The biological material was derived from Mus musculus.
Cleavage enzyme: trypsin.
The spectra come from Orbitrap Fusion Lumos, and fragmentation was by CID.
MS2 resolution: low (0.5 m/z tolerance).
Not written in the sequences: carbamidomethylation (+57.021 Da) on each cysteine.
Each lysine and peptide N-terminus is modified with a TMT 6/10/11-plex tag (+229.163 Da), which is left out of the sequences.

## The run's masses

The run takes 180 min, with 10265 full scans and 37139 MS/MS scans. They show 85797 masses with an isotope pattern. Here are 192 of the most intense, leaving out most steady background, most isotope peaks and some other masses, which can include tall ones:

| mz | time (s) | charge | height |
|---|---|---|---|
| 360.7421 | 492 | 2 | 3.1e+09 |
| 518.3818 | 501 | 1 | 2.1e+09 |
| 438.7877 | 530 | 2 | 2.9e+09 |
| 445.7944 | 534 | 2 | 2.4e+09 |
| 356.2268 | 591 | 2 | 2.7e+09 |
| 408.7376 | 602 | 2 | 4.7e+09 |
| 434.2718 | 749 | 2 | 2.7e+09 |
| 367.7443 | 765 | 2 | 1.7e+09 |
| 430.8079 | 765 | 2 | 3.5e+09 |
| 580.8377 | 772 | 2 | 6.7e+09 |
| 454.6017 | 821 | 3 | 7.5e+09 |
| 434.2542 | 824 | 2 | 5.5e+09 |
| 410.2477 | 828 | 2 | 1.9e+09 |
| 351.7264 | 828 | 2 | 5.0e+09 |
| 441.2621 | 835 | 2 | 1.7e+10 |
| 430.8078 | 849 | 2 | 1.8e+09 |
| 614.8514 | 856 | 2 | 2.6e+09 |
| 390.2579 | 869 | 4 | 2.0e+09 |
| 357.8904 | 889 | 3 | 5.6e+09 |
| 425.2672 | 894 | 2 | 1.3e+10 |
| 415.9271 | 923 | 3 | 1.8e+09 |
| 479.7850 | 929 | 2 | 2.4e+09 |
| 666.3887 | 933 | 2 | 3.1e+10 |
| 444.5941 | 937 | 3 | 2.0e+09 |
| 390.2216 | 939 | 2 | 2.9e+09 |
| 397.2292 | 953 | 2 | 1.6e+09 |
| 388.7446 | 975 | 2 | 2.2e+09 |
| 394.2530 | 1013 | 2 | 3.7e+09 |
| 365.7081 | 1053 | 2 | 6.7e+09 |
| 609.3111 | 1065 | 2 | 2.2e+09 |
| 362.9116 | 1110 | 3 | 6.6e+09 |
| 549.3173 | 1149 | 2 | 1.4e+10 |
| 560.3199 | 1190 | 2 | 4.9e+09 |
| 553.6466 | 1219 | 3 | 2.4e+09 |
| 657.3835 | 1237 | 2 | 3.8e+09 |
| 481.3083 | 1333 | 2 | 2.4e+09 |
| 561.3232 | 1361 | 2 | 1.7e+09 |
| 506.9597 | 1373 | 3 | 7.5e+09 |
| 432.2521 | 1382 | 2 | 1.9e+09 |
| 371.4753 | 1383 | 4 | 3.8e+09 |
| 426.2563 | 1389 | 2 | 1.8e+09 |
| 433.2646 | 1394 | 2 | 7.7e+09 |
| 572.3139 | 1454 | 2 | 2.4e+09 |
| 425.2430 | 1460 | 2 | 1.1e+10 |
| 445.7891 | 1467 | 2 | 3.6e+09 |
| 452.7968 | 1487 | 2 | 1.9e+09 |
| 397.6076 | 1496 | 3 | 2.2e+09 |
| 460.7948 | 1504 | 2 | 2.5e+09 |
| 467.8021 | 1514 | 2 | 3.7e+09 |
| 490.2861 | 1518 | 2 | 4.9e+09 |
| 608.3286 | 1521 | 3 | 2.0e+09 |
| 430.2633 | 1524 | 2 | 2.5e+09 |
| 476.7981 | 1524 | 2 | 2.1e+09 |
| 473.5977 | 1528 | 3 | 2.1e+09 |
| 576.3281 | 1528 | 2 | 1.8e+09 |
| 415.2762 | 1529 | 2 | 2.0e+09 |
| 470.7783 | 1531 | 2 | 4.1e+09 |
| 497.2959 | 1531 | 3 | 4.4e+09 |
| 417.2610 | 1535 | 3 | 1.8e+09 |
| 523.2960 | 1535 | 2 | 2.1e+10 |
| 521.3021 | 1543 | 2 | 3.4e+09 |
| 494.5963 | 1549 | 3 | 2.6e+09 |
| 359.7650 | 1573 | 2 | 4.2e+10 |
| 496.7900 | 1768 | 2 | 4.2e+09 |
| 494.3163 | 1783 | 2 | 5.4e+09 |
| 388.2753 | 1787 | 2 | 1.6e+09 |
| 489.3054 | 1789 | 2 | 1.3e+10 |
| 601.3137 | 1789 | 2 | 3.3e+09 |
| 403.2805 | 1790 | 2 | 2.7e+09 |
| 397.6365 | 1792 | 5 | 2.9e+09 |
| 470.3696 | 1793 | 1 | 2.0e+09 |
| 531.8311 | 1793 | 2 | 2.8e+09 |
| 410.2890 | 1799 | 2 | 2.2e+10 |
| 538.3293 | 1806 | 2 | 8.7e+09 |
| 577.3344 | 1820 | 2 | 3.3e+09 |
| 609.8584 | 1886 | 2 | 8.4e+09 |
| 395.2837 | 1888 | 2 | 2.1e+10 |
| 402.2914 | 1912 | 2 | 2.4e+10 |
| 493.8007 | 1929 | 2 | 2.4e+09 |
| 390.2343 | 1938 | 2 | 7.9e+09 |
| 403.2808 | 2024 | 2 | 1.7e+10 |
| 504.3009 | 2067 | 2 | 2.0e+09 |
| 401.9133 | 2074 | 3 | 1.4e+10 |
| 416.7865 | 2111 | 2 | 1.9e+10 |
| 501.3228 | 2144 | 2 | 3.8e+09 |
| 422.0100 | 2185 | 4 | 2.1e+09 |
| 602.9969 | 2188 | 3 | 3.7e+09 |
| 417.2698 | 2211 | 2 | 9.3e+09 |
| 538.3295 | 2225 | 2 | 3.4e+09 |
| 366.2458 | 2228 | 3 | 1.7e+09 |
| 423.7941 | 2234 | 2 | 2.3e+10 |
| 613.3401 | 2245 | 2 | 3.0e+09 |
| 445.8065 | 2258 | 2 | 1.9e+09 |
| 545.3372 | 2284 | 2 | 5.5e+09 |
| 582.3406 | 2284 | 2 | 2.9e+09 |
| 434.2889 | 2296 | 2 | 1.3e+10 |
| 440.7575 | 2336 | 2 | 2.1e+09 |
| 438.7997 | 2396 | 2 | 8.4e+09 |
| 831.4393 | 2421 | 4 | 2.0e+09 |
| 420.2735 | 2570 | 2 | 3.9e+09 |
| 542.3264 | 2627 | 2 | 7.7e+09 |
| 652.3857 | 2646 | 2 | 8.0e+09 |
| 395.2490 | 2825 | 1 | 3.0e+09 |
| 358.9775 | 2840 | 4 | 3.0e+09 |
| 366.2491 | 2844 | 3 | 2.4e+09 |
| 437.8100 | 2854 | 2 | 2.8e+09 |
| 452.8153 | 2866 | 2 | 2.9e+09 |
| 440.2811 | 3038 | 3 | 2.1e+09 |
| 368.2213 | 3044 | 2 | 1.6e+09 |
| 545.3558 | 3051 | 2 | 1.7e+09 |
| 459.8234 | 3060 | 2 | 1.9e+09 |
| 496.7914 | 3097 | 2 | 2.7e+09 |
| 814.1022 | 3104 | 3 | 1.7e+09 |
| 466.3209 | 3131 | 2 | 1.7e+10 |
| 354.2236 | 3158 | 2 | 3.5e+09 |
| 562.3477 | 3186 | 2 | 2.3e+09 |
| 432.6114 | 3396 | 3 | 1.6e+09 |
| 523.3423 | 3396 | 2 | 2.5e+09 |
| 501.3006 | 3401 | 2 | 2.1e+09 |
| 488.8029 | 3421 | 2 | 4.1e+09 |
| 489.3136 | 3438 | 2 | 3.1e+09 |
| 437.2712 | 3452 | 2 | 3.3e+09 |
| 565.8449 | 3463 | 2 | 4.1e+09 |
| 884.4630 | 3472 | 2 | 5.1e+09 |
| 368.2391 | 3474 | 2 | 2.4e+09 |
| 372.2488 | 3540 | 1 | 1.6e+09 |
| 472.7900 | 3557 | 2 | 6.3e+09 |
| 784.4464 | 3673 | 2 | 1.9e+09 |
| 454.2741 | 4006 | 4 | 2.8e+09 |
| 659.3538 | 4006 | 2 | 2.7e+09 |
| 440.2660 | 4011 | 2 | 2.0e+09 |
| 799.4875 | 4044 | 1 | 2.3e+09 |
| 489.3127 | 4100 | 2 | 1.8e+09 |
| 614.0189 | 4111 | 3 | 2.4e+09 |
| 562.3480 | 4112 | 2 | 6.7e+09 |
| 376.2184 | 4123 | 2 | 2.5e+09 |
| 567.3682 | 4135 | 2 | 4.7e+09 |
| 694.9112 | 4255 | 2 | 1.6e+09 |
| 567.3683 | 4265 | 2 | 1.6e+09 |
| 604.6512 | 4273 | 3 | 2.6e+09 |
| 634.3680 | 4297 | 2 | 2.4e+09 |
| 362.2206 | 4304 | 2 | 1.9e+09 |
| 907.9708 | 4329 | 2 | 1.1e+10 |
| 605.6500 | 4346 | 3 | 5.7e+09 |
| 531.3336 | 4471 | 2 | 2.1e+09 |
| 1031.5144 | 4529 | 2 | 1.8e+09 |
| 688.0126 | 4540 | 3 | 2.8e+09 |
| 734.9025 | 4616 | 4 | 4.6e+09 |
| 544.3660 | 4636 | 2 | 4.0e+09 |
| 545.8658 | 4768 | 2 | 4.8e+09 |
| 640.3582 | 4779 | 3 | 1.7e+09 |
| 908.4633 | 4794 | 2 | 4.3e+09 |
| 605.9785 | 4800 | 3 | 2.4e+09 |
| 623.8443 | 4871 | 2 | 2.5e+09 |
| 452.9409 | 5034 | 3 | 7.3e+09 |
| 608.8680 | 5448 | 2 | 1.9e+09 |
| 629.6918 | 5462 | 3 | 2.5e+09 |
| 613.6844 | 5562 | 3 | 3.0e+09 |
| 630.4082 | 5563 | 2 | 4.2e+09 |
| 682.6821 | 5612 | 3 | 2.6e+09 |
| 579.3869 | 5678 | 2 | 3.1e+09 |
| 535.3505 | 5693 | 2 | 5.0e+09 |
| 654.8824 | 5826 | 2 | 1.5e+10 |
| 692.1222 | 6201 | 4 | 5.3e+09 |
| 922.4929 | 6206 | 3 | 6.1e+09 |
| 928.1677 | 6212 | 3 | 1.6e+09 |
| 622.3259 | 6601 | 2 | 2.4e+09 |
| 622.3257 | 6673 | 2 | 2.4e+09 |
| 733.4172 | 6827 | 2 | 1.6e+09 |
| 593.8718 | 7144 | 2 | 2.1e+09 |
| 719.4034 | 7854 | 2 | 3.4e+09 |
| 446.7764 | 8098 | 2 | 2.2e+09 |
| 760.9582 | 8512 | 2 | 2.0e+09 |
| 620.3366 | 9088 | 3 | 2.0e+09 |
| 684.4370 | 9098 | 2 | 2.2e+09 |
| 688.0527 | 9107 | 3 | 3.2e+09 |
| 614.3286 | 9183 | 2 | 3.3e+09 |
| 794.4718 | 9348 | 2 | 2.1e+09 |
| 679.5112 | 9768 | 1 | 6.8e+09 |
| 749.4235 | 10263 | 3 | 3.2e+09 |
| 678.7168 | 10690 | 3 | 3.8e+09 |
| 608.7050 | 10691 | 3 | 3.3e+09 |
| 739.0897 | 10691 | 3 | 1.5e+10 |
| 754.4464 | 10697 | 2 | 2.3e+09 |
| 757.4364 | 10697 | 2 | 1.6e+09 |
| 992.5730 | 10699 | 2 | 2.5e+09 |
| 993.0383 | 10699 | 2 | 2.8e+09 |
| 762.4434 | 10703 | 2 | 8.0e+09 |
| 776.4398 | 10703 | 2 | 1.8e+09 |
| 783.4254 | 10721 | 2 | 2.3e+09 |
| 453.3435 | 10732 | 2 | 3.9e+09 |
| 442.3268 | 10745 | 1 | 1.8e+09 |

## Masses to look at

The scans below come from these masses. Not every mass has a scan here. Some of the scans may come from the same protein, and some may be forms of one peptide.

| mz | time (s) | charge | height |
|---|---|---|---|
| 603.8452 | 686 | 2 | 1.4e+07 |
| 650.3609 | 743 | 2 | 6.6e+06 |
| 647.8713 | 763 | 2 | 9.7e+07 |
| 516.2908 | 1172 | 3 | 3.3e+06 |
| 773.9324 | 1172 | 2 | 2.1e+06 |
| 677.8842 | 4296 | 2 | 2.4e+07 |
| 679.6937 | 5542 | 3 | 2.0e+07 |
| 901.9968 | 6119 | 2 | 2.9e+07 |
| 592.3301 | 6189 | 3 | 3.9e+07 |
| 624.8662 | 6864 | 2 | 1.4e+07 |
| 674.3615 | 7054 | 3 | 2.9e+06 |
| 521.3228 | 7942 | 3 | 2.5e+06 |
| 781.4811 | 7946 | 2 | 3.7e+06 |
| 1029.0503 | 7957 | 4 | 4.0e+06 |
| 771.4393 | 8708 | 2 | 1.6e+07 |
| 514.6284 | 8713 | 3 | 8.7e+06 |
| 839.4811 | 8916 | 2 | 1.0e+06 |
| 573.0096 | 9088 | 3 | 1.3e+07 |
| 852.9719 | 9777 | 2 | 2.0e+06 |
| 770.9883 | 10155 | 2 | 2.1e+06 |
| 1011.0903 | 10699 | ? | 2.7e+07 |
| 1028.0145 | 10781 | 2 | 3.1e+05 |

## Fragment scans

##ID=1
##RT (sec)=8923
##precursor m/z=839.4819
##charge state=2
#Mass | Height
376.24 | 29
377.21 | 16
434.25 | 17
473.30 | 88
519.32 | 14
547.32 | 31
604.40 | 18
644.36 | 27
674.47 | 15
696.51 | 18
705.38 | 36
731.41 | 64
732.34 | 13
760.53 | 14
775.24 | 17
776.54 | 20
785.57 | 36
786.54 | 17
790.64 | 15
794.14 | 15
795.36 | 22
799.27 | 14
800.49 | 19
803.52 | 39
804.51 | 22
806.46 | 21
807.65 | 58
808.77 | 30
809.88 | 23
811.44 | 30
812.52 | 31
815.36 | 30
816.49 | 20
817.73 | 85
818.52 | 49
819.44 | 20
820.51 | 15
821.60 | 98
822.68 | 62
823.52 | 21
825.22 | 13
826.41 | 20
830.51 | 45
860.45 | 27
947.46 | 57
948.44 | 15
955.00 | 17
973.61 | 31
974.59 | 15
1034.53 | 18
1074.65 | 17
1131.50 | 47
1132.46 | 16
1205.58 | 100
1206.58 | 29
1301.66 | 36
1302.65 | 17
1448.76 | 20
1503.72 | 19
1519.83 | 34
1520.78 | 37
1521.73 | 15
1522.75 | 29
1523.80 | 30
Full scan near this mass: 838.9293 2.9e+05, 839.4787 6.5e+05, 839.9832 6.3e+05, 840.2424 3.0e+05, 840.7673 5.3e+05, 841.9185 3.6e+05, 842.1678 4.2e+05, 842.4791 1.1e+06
Candidate: FGLGTLESGNPK, probability 99%
Source protein: Kinase suppressor of Ras 1 (Ksr1, Q61097)
Assignments:
y1	376.24
y2	473.30
y4	644.36
y5	731.41
y6	860.45
y7	973.61
y8	1074.65
y9	1131.50
y11	1301.66
b1	377.21
b2	434.25
b3	547.32
b4	604.40
b5	705.38
b7	947.46
b8	1034.53
b10	1205.58
b6-18	800.49
a3	519.32
parent-18^2	830.51
y5 iso1	732.34
b7 iso1	948.44
y7 iso1	974.59
y9 iso1	1132.46
b10 iso1	1206.58

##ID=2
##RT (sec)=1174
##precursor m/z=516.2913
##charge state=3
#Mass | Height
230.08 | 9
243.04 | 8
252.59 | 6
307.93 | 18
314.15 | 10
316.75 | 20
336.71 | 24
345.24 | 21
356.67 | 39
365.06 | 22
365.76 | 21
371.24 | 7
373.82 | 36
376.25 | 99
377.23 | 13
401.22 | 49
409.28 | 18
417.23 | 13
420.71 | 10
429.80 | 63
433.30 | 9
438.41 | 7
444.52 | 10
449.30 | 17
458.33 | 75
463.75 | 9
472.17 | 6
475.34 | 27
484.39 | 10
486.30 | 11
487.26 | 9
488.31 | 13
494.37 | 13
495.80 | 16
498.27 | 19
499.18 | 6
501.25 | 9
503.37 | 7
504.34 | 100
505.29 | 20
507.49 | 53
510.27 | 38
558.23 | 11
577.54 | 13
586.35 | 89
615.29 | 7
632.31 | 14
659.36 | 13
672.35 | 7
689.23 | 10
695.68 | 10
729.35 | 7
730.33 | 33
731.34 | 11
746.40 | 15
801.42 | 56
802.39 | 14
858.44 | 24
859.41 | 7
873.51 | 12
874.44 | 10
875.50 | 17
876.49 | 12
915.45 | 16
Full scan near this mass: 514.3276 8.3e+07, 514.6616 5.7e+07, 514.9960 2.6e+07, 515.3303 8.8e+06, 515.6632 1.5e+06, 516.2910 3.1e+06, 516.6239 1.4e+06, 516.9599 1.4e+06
Candidate: SASPSAAGGQQK, probability 99%
Source protein: Zinc finger protein 800 (Znf800, Q0VEE6)
Assignments:
y1	376.25
y2	504.34
y2^2	252.59
y3	632.31
y3^2	316.75
y4^2	345.24
y5	746.40
y5^2	373.82
y6^2	409.28
y8^2	488.31
b3	475.34
b5	659.36
b6	730.33
b6^2	365.76
b7	801.42
b7^2	401.22
b8	858.44
b8^2	429.80
b9	915.45
b9^2	458.33
b11^2	586.35
y2-18	486.30
y4-17	672.35
y5-17	729.35
b2-17	371.24
b6-18^2	356.67
b8-18^2	420.71
b9-18^2	449.30
parent-18^3	510.27
y1 iso1	377.23
y2 iso1	505.29
b6 iso1	731.34
b7 iso1	802.39
b8 iso1	859.41

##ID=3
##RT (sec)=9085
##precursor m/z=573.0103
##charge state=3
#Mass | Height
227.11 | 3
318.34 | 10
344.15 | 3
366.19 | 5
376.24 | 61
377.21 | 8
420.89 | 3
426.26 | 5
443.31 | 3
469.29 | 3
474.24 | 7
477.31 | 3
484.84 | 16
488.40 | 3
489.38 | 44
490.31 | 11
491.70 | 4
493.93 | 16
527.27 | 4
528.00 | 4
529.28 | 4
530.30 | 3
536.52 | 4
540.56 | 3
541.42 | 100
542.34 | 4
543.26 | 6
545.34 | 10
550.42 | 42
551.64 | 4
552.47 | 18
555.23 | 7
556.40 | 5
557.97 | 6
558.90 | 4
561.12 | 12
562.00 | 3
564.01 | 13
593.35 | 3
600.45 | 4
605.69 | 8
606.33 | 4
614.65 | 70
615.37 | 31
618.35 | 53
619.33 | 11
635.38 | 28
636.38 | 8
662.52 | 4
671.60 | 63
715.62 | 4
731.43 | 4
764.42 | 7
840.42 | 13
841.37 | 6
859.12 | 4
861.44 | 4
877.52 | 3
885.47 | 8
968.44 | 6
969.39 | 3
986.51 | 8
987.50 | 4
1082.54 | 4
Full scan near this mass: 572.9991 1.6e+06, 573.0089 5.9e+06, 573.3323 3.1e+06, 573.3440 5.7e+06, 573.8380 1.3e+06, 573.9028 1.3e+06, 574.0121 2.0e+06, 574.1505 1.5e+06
Candidate: EVLNAETIEIK, probability 99%
Source protein: Neural cell adhesion molecule 2 (Ncam2, O35136)
Assignments:
y1	376.24
y2	489.38
y3	618.35
y4	731.43
y4^2	366.19
b6	885.47
b6^2	443.31
b7	986.51
b7^2	493.93
b8^2	550.42
b9^2	614.65
b10^2	671.60
y3-18	600.45
b7-18^2	484.84
b8-17	1082.54
b8-18^2	541.42
a3	543.26
y1 iso1	377.21
y2 iso1	490.31
y3 iso1	619.33
b7 iso1	987.50

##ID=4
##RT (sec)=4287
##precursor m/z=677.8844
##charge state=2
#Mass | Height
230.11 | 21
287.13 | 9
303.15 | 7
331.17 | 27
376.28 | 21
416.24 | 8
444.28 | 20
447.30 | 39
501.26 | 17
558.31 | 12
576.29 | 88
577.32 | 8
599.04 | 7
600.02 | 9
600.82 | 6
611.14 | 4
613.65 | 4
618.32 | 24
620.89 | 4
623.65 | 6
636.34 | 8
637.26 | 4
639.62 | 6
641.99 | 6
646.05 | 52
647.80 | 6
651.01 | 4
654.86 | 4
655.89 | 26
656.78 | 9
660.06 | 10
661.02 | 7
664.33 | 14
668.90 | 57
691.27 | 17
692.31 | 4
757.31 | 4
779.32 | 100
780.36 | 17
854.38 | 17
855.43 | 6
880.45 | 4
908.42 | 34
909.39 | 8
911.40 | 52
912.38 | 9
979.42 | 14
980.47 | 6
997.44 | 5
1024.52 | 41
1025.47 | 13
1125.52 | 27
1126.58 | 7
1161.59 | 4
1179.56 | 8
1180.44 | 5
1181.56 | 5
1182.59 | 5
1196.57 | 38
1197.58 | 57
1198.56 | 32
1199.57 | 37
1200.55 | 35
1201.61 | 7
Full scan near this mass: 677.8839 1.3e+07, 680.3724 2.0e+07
Candidate: TLGYDEAK, probability 99%
Source protein: Espin (Q9QY28)
Assignments:
y1	376.28
y2	447.30
y3	576.29
y4	691.27
y5	854.38
y6	911.40
y7	1024.52
b1	331.17
b2	444.28
b3	501.26
b4	664.33
b5	779.32
b6	908.42
b7	979.42
y3-18	558.31
a1	303.15
a2	416.24
a4	636.34
a6	880.45
parent-18^2	668.90
y3 iso1	577.32
y4 iso1	692.31
b5 iso1	780.36
y5 iso1	855.43
b6 iso1	909.39
y6 iso1	912.38
b7 iso1	980.47
y7 iso1	1025.47

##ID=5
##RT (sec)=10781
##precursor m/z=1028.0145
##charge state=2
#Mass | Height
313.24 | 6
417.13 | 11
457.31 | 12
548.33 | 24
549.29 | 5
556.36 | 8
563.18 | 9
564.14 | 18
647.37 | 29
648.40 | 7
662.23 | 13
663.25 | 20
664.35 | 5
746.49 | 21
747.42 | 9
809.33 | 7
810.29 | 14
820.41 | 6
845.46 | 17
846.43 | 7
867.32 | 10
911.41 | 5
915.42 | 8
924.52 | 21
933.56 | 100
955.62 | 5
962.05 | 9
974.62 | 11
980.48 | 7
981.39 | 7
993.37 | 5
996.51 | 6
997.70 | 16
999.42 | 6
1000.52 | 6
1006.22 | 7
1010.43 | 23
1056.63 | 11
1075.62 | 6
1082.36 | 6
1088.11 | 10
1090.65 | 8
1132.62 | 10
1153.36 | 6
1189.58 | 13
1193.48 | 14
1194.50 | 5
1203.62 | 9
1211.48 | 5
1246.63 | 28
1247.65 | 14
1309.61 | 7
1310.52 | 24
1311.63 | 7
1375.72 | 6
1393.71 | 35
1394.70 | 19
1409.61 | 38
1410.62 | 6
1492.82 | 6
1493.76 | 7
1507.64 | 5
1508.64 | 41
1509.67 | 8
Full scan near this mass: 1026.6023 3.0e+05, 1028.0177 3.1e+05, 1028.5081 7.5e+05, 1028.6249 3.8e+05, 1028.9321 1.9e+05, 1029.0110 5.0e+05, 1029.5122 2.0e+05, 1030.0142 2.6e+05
Candidate: no peptide assigned

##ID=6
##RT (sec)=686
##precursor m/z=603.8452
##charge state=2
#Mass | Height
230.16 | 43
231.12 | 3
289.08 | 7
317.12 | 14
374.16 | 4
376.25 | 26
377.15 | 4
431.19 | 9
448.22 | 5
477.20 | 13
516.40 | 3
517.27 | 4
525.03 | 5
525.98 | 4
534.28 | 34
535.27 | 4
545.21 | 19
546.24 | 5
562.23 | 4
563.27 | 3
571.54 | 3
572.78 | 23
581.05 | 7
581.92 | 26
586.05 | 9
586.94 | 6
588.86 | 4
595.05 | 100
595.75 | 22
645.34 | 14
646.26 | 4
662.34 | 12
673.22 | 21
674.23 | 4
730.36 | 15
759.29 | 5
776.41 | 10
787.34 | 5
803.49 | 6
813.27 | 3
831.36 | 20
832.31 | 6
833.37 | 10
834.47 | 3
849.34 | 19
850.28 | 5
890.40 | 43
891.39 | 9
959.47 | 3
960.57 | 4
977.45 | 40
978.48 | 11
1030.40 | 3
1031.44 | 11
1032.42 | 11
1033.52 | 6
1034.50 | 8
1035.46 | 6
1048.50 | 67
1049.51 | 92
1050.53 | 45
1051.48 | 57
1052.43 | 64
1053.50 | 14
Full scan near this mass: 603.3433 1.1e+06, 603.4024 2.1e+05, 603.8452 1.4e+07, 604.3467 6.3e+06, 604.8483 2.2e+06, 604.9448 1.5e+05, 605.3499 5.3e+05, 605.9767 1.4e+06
Candidate: SGGNQGTK, probability 99%
Source protein: Diacylglycerol kinase iota (Dgki, D3YWQ0)
Assignments:
y1	376.25
y2	477.20
y3	534.28
y4	662.34
y5	776.41
y6	833.37
y7	890.40
b1	317.12
b2	374.16
b3	431.19
b4	545.21
b5	673.22
b6	730.36
b7	831.36
y5-17	759.29
b7-18	813.27
a1	289.08
y4-17 or a5	645.34
parent-18^2	595.05
parent-17^2	595.75
y1 iso1	377.15
y3 iso1	535.27
b4 iso1	546.24
b5 iso1	674.23
b7 iso1	832.31
y6 iso1	834.47
y7 iso1	891.39

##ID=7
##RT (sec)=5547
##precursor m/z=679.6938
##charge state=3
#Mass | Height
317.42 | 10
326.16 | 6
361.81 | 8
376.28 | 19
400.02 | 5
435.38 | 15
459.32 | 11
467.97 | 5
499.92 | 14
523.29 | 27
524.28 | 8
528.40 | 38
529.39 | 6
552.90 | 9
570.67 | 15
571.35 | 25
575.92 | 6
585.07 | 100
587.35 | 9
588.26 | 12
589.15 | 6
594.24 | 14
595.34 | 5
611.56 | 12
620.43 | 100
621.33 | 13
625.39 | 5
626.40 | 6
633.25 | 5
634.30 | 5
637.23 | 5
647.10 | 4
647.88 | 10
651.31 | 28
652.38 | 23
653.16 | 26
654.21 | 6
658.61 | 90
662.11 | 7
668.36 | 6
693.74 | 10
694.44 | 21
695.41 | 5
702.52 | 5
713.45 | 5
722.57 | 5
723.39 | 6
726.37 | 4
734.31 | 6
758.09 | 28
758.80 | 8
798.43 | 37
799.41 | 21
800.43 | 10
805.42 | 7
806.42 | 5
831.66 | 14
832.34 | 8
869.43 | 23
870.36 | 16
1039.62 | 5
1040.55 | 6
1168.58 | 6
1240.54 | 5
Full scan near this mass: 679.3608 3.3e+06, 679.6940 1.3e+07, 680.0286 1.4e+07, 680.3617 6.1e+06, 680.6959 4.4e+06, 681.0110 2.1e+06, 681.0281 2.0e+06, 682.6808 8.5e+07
Candidate: LNHQM[Oxidation]EGLAFQM[Oxidation]K, probability 99%
Source protein: Apolipoprotein A-IV (Apoa4, P06728)
Assignments:
y1	376.28
y2	523.29
y3	651.31
y3^2	326.16
y4	798.43
y7	1039.62
y9^2	658.61
b3	594.24
b4^2	361.81
b6^2	499.92
b7^2	528.40
b9^2	620.43
b10^2	693.74
b11^2	758.09
b12^2	831.66
y3-18	633.25
y10-18^2	713.45
b5^2 or y5^2	435.38
y8^2 or b8^2	585.07
y5 or b5	869.43
y2 iso1	524.28
b3 iso1	595.34
y4 iso1	799.41

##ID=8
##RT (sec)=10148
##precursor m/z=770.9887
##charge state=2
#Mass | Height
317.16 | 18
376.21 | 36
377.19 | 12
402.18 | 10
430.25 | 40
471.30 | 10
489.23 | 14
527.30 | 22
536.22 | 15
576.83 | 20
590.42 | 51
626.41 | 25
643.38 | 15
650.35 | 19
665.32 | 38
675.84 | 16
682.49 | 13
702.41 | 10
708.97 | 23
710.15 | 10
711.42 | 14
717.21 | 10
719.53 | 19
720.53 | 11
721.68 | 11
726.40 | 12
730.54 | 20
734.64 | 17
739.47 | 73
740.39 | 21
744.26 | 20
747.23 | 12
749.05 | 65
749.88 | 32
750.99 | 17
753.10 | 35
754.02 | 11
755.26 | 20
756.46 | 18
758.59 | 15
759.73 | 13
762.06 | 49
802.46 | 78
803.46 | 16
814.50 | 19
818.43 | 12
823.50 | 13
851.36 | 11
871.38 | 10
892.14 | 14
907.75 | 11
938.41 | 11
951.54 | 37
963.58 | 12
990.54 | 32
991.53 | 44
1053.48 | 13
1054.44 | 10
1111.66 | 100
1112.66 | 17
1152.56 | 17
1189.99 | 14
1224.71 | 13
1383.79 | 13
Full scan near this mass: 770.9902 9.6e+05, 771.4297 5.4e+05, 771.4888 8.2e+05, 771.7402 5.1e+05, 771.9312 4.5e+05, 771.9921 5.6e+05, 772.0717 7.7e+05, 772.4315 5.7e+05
Candidate: SLPVIPDTIK, probability 99%
Source protein: E3 ubiquitin-protein ligase HUWE1 (Huwe1, Q7TMY8)
Assignments:
y1	376.21
y2	489.23
y3	590.42
y5	802.46
y8	1111.66
y9	1224.71
b1	317.16
b2	430.25
b3	527.30
b4	626.41
b5	739.47
b7	951.54
y2-18	471.30
b6-18	818.43
a5	711.42
a2 or y5^2	402.18
parent-18^2	762.06
y1 iso1	377.19
b5 iso1	740.39
y5 iso1	803.46
y8 iso1	1112.66

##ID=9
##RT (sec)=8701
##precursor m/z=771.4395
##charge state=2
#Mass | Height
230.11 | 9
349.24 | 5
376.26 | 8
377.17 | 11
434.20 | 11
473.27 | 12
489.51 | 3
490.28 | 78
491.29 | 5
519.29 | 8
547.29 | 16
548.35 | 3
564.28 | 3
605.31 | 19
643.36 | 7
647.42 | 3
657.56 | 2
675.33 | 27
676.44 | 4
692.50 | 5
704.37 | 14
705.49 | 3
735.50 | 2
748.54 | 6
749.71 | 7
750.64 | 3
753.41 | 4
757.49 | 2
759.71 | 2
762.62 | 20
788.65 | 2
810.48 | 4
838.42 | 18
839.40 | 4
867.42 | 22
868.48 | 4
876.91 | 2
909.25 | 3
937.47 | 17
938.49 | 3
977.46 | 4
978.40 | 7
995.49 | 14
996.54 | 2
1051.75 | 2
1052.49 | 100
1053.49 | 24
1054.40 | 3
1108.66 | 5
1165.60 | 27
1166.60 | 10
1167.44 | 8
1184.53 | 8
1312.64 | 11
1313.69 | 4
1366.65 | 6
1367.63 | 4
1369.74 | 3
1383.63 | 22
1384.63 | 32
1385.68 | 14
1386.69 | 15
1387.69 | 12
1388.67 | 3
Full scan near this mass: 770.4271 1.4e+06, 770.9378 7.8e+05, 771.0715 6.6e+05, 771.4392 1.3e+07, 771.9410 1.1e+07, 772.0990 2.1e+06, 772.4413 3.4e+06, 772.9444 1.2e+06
Candidate: FGLQYVDNK, probability 99%
Source protein: Ezrin (Ezr, P26040)
Assignments:
y1	376.26
y2	490.28
y3	605.31
y4	704.37
y5	867.42
y6	995.49
y7	1108.66
y8	1165.60
b1	377.17
b2	434.20
b3	547.29
b4	675.33
b5	838.42
b6	937.47
b7	1052.49
b8	1166.60
y2-17	473.27
y6-18	977.46
y6-17	978.40
a1	349.24
a3	519.29
a4	647.42
a5	810.48
parent-18^2	762.62
y2 iso1	491.29
b3 iso1	548.35
b4 iso1	676.44
y4 iso1	705.49
b5 iso1	839.40
y5 iso1	868.48
b6 iso1	938.49
y6 iso1	996.54
b7 iso1	1053.49
b8 iso1	1167.44

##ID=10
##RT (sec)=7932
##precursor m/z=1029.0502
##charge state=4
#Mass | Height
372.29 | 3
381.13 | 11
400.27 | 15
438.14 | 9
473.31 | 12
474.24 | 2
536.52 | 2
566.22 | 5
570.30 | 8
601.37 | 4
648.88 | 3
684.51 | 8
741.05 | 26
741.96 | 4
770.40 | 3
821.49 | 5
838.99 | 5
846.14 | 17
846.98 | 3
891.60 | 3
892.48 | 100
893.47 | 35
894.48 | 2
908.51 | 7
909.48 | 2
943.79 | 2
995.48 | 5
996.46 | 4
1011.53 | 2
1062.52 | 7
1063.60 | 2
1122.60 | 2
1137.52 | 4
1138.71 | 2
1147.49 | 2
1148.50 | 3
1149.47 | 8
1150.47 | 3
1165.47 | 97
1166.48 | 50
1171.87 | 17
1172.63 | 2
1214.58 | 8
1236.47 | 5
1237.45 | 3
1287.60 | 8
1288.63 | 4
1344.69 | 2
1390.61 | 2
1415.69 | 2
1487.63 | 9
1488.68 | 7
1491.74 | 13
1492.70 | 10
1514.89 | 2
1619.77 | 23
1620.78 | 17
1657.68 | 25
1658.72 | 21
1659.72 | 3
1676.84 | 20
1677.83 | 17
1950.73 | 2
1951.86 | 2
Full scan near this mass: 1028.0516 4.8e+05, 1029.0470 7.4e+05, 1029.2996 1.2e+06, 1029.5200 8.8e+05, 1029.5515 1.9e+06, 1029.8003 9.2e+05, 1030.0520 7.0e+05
Candidate: KGSPDQPQALPLPEQAQEQAQEQAQEQVQPK, probability 90%
Source protein: Apolipoprotein A-IV (Apoa4, P06728)
Assignments:
y2	473.31
y3	601.37
b5	943.79
b6^2	536.52
b8^2	648.88
b9^2	684.51
b10^2	741.05
b12^2	846.14
b17^2	1122.60
y2 iso1	474.24

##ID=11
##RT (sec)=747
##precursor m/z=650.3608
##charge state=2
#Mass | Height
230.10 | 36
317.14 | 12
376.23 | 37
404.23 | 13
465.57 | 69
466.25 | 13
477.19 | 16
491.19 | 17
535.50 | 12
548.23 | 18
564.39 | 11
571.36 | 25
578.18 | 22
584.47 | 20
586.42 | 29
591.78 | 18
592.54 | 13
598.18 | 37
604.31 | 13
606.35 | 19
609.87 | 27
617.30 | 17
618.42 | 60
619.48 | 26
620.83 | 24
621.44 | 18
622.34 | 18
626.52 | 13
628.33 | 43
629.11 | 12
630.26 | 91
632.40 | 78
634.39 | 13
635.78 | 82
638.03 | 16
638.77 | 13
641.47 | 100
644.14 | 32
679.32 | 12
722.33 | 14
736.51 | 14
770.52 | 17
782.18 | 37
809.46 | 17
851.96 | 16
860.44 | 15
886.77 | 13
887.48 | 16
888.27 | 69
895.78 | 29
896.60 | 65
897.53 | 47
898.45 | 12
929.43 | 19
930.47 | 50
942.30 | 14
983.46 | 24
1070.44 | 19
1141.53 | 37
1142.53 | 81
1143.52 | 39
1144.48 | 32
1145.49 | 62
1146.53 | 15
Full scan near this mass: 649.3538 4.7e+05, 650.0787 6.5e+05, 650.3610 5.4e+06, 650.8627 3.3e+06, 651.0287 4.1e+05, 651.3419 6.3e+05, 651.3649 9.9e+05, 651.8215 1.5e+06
Candidate: SSSSTGSTK, probability 99%
Source protein: Espin (Q9QY28)
Assignments:
y2	477.19
y3	564.39
y4	621.44
y5	722.33
y6	809.46
y7	896.60
y8	983.46
b1	317.14
b2	404.23
b3	491.19
b4	578.18
b5	679.32
b6	736.51
y4-17	604.31
y1 or a2	376.23
parent-18^2	641.47
y7 iso1	897.53

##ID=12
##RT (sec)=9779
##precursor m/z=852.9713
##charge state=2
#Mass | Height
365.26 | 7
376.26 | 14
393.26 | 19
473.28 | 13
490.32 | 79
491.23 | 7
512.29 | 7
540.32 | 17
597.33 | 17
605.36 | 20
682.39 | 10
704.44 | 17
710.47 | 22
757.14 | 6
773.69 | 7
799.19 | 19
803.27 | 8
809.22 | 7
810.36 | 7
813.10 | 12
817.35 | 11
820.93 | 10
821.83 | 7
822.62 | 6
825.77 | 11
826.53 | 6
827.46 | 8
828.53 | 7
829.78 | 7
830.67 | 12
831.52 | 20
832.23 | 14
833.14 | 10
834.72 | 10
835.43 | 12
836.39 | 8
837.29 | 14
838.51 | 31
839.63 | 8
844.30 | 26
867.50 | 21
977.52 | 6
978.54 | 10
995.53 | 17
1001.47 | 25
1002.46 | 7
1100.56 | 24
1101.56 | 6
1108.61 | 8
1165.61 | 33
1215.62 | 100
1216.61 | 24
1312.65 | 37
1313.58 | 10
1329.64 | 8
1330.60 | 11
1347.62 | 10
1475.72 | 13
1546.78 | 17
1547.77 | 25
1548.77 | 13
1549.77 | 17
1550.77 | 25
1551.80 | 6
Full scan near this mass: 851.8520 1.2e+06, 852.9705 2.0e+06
Compared with scan 9, this peptide measures about 163.06 Da heavier. Recurring here: that scan's y1, y2, y3, y4, y5, y6, y7 and y8. Shifted by that mass: scan 9's b1 to 540.32 (b2 here), b2 to 597.33 (b3 here), b3 to 710.47 (b4 here), b4 to 838.51 (b5 here), b5 to 1001.47 (b6 here).
Candidate: YFGLQYVDNK, probability 99%
Source protein: Ezrin (Ezr, P26040)
Assignments:
y1	376.26
y2	490.32
y3	605.36
y4	704.44
y5	867.50
y6	995.53
y7	1108.61
y8	1165.61
y9	1312.65
b1	393.26
b2	540.32
b3	597.33
b4	710.47
b5	838.51
b6	1001.47
b7	1100.56
b8	1215.62
b9	1329.64
y2-17	473.28
y6-18	977.52
y6-17	978.54
a1	365.26
a2	512.29
a4	682.39
parent-18^2	844.30
y2 iso1	491.23
b5 iso1	839.63
b6 iso1	1002.46
b7 iso1	1101.56
b8 iso1	1216.61
y9 iso1	1313.58

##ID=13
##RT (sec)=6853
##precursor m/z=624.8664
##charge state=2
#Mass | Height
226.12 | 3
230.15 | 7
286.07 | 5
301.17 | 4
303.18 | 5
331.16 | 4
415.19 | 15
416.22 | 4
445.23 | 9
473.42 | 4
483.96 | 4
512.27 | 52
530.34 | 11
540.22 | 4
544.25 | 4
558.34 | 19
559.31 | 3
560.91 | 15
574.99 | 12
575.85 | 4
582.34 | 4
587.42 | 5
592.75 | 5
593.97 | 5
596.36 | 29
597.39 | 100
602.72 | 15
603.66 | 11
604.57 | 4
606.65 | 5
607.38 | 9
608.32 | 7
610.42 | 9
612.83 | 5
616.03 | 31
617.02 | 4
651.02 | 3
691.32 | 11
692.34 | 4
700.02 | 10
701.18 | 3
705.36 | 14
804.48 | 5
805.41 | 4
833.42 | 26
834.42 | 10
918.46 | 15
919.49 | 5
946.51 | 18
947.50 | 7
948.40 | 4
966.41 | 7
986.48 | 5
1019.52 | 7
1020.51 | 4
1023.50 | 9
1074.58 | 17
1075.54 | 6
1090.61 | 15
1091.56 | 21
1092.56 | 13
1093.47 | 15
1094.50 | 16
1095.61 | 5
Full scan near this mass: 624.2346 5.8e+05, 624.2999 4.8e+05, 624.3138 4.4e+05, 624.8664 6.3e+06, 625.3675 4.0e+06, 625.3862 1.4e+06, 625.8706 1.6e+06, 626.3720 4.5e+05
Candidate: TNIFQIQR, probability 99%
Source protein: E3 ubiquitin-protein ligase HUWE1 (Huwe1, Q7TMY8)
Assignments:
y3	416.22
y4	544.25
y5	691.32
y6	804.48
y7	918.46
b1	331.16
b2	445.23
b3	558.34
b4	705.36
b5	833.42
b6	946.51
b7	1074.58
y2-17	286.07
b3-18	540.22
a3	530.34
parent-18^2	616.03
b3 iso1	559.31
y5 iso1	692.34
b5 iso1	834.42
y7 iso1	919.49
b6 iso1	947.50
b7 iso1	1075.54

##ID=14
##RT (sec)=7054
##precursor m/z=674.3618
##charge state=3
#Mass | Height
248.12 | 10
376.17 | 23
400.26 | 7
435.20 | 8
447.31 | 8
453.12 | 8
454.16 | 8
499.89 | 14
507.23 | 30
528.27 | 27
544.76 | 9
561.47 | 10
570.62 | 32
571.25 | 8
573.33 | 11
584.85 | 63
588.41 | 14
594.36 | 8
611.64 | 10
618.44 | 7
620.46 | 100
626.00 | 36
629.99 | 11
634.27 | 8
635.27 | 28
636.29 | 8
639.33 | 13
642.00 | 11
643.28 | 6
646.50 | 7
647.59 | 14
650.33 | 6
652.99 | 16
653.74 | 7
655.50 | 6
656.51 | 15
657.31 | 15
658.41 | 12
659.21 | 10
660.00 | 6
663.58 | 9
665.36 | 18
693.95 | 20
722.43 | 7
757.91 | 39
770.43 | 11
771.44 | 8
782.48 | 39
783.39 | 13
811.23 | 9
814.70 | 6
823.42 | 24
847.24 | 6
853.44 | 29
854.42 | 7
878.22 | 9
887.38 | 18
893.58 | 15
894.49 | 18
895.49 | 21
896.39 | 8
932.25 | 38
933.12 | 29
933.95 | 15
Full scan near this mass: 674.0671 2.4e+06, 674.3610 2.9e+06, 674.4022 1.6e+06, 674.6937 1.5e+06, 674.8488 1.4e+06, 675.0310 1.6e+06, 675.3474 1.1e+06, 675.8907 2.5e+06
Compared with scan 7, this peptide measures about 16.00 Da lighter. Recurring here: that scan's b3, b6^2, b7^2, b9^2, b10^2, b11^2 and y1. Shifted by that mass, divided by the ion's charge: scan 7's b12^2 to 823.42, y2 to 507.23, y3 to 635.27, y4 to 782.48, y9^2 to 650.33.
Candidate: LNHQM[Oxidation]EGLAFQMK, probability 99%
Source protein: Apolipoprotein A-IV (Apoa4, P06728)
Assignments:
y1	376.17
y2	507.23
y3	635.27
y4	782.48
y5	853.44
y9^2	650.33
b3	594.36
b4	722.43
b5^2	435.20
b6^2	499.89
b7^2	528.27
b8^2	584.85
b9^2	620.46
b10^2	693.95
b11^2	757.91
b12^2	823.42
y3 iso1	636.29
y4 iso1	783.39
y5 iso1	854.42

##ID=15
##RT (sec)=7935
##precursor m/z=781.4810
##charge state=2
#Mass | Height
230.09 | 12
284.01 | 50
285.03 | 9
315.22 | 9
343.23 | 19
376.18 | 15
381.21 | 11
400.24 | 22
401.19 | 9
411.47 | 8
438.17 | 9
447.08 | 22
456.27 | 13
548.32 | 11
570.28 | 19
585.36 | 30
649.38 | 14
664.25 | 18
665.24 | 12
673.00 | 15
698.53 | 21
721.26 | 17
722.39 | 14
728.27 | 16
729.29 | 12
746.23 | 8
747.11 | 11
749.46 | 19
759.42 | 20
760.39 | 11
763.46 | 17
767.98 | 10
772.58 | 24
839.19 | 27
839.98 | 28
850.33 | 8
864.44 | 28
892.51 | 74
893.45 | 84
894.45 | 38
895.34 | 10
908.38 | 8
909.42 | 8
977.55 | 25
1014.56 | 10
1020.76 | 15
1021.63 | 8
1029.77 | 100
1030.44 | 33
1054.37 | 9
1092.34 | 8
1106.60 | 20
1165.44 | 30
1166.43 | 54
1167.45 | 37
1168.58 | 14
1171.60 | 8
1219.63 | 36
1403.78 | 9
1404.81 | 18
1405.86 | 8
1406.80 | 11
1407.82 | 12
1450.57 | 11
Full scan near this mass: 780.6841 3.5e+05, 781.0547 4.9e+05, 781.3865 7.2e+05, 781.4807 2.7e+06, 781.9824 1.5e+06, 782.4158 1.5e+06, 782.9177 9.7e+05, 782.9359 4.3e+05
Candidate: IIELSQTTAK, probability 99%
Source protein: Neural cell adhesion molecule 2 (Ncam2, O35136)
Assignments:
y1	376.18
y3	548.32
y4	649.38
y6	864.44
y7	977.55
y8	1106.60
y9	1219.63
b1	343.23
b2	456.27
b3	585.36
b4	698.53
b7	1014.56
y5-18	759.42
a1	315.22
parent-18^2	772.58

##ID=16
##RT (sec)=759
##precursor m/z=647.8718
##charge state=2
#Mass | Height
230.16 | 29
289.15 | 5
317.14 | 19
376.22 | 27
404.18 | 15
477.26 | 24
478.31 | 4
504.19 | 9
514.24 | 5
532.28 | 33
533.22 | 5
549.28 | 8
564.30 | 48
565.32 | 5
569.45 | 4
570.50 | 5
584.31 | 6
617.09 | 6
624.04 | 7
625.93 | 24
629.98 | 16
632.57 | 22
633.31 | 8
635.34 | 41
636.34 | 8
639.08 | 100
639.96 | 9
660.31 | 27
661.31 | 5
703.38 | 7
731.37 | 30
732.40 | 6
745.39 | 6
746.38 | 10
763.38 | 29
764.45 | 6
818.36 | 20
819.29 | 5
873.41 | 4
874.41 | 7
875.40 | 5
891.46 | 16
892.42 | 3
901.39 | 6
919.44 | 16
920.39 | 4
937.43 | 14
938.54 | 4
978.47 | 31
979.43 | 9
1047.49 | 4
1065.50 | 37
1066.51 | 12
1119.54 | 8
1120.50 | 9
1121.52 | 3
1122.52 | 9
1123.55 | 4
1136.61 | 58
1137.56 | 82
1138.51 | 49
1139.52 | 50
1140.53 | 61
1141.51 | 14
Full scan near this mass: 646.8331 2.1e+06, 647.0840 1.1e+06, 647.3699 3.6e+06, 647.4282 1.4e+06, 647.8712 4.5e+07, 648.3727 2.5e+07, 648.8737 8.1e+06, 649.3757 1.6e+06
Candidate: SSQQASTK, probability 99%
Source protein: PC4 and SFRS1-interacting protein (Psip1, Q99JF8)
Assignments:
y2	477.26
y3	564.30
y4	635.34
y5	763.38
y6	891.46
y7	978.47
b1	317.14
b2	404.18
b3	532.28
b4	660.31
b5	731.37
b6	818.36
b7	919.44
y5-18	745.39
y5-17	746.38
y6-18	873.41
y6-17	874.41
b3-18	514.24
b7-18	901.39
a1	289.15
a3	504.19
a5	703.38
y1 or a2	376.22
parent-18^2	639.08
y2 iso1	478.31
b3 iso1	533.22
y3 iso1	565.32
y4 iso1	636.34
b4 iso1	661.31
b5 iso1	732.40
y5 iso1	764.45
b6 iso1	819.29
y6 iso1	892.42
b7 iso1	920.39
y7 iso1	979.43

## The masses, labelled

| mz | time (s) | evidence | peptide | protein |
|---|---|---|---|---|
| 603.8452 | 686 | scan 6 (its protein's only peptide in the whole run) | SGGNQGTK | Dgki (rests on one peptide) |
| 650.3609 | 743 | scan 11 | SSSSTGSTK | Espin (Q9QY28) |
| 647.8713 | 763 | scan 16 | SSQQASTK | Psip1 |
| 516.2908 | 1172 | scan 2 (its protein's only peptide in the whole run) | SASPSAAGGQQK | Znf800 (rests on one peptide) |
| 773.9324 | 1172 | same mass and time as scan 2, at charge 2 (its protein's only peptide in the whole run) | SASPSAAGGQQK | Znf800 (rests on one peptide) |
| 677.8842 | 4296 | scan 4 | TLGYDEAK | Espin (Q9QY28) |
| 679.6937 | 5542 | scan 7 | LNHQM[Oxidation]EGLAFQM[Oxidation]K | Apoa4 |
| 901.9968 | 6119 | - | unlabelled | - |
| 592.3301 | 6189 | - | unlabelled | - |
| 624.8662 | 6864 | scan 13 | TNIFQIQR | Huwe1 |
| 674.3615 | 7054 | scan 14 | LNHQM[Oxidation]EGLAFQMK | Apoa4 |
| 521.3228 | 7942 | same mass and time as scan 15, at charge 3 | IIELSQTTAK | Ncam2 |
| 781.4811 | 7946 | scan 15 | IIELSQTTAK | Ncam2 |
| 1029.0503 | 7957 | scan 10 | KGSPDQPQALPLPEQAQEQAQEQAQEQVQPK | Apoa4 |
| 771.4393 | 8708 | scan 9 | FGLQYVDNK | Ezr |
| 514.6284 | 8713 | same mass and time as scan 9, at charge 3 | FGLQYVDNK | Ezr |
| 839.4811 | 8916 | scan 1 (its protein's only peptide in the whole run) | FGLGTLESGNPK | Ksr1 (rests on one peptide) |
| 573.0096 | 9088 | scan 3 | EVLNAETIEIK | Ncam2 |
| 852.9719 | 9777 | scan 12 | YFGLQYVDNK | Ezr |
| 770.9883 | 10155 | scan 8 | SLPVIPDTIK | Huwe1 |
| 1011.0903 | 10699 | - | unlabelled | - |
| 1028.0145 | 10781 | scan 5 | unlabelled | - |

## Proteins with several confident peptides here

- Scans 3 and 15: 2 peptides of Neural cell adhesion molecule 2 (Ncam2, O35136). These scans cover residues 504-513 and 812-822 of its 837 residues.
- Scans 4 and 11: 2 peptides of Espin (Q9QY28). These scans cover residues 312-320 and 508-515 of its 532 residues.
- Scans 7, 10 and 14: 2 peptides of Apolipoprotein A-IV (Apoa4, P06728). These scans cover residues 234-246 and 361-391 of its 395 residues.
- Scans 8 and 13: 2 peptides of E3 ubiquitin-protein ligase HUWE1 (Huwe1, Q7TMY8). These scans cover residues 1934-1943 and 3298-3305 of its 4377 residues.
- Scans 9 and 12: 2 peptides of Ezrin (Ezr, P26040). These scans cover residues 44-53 of its 586 residues.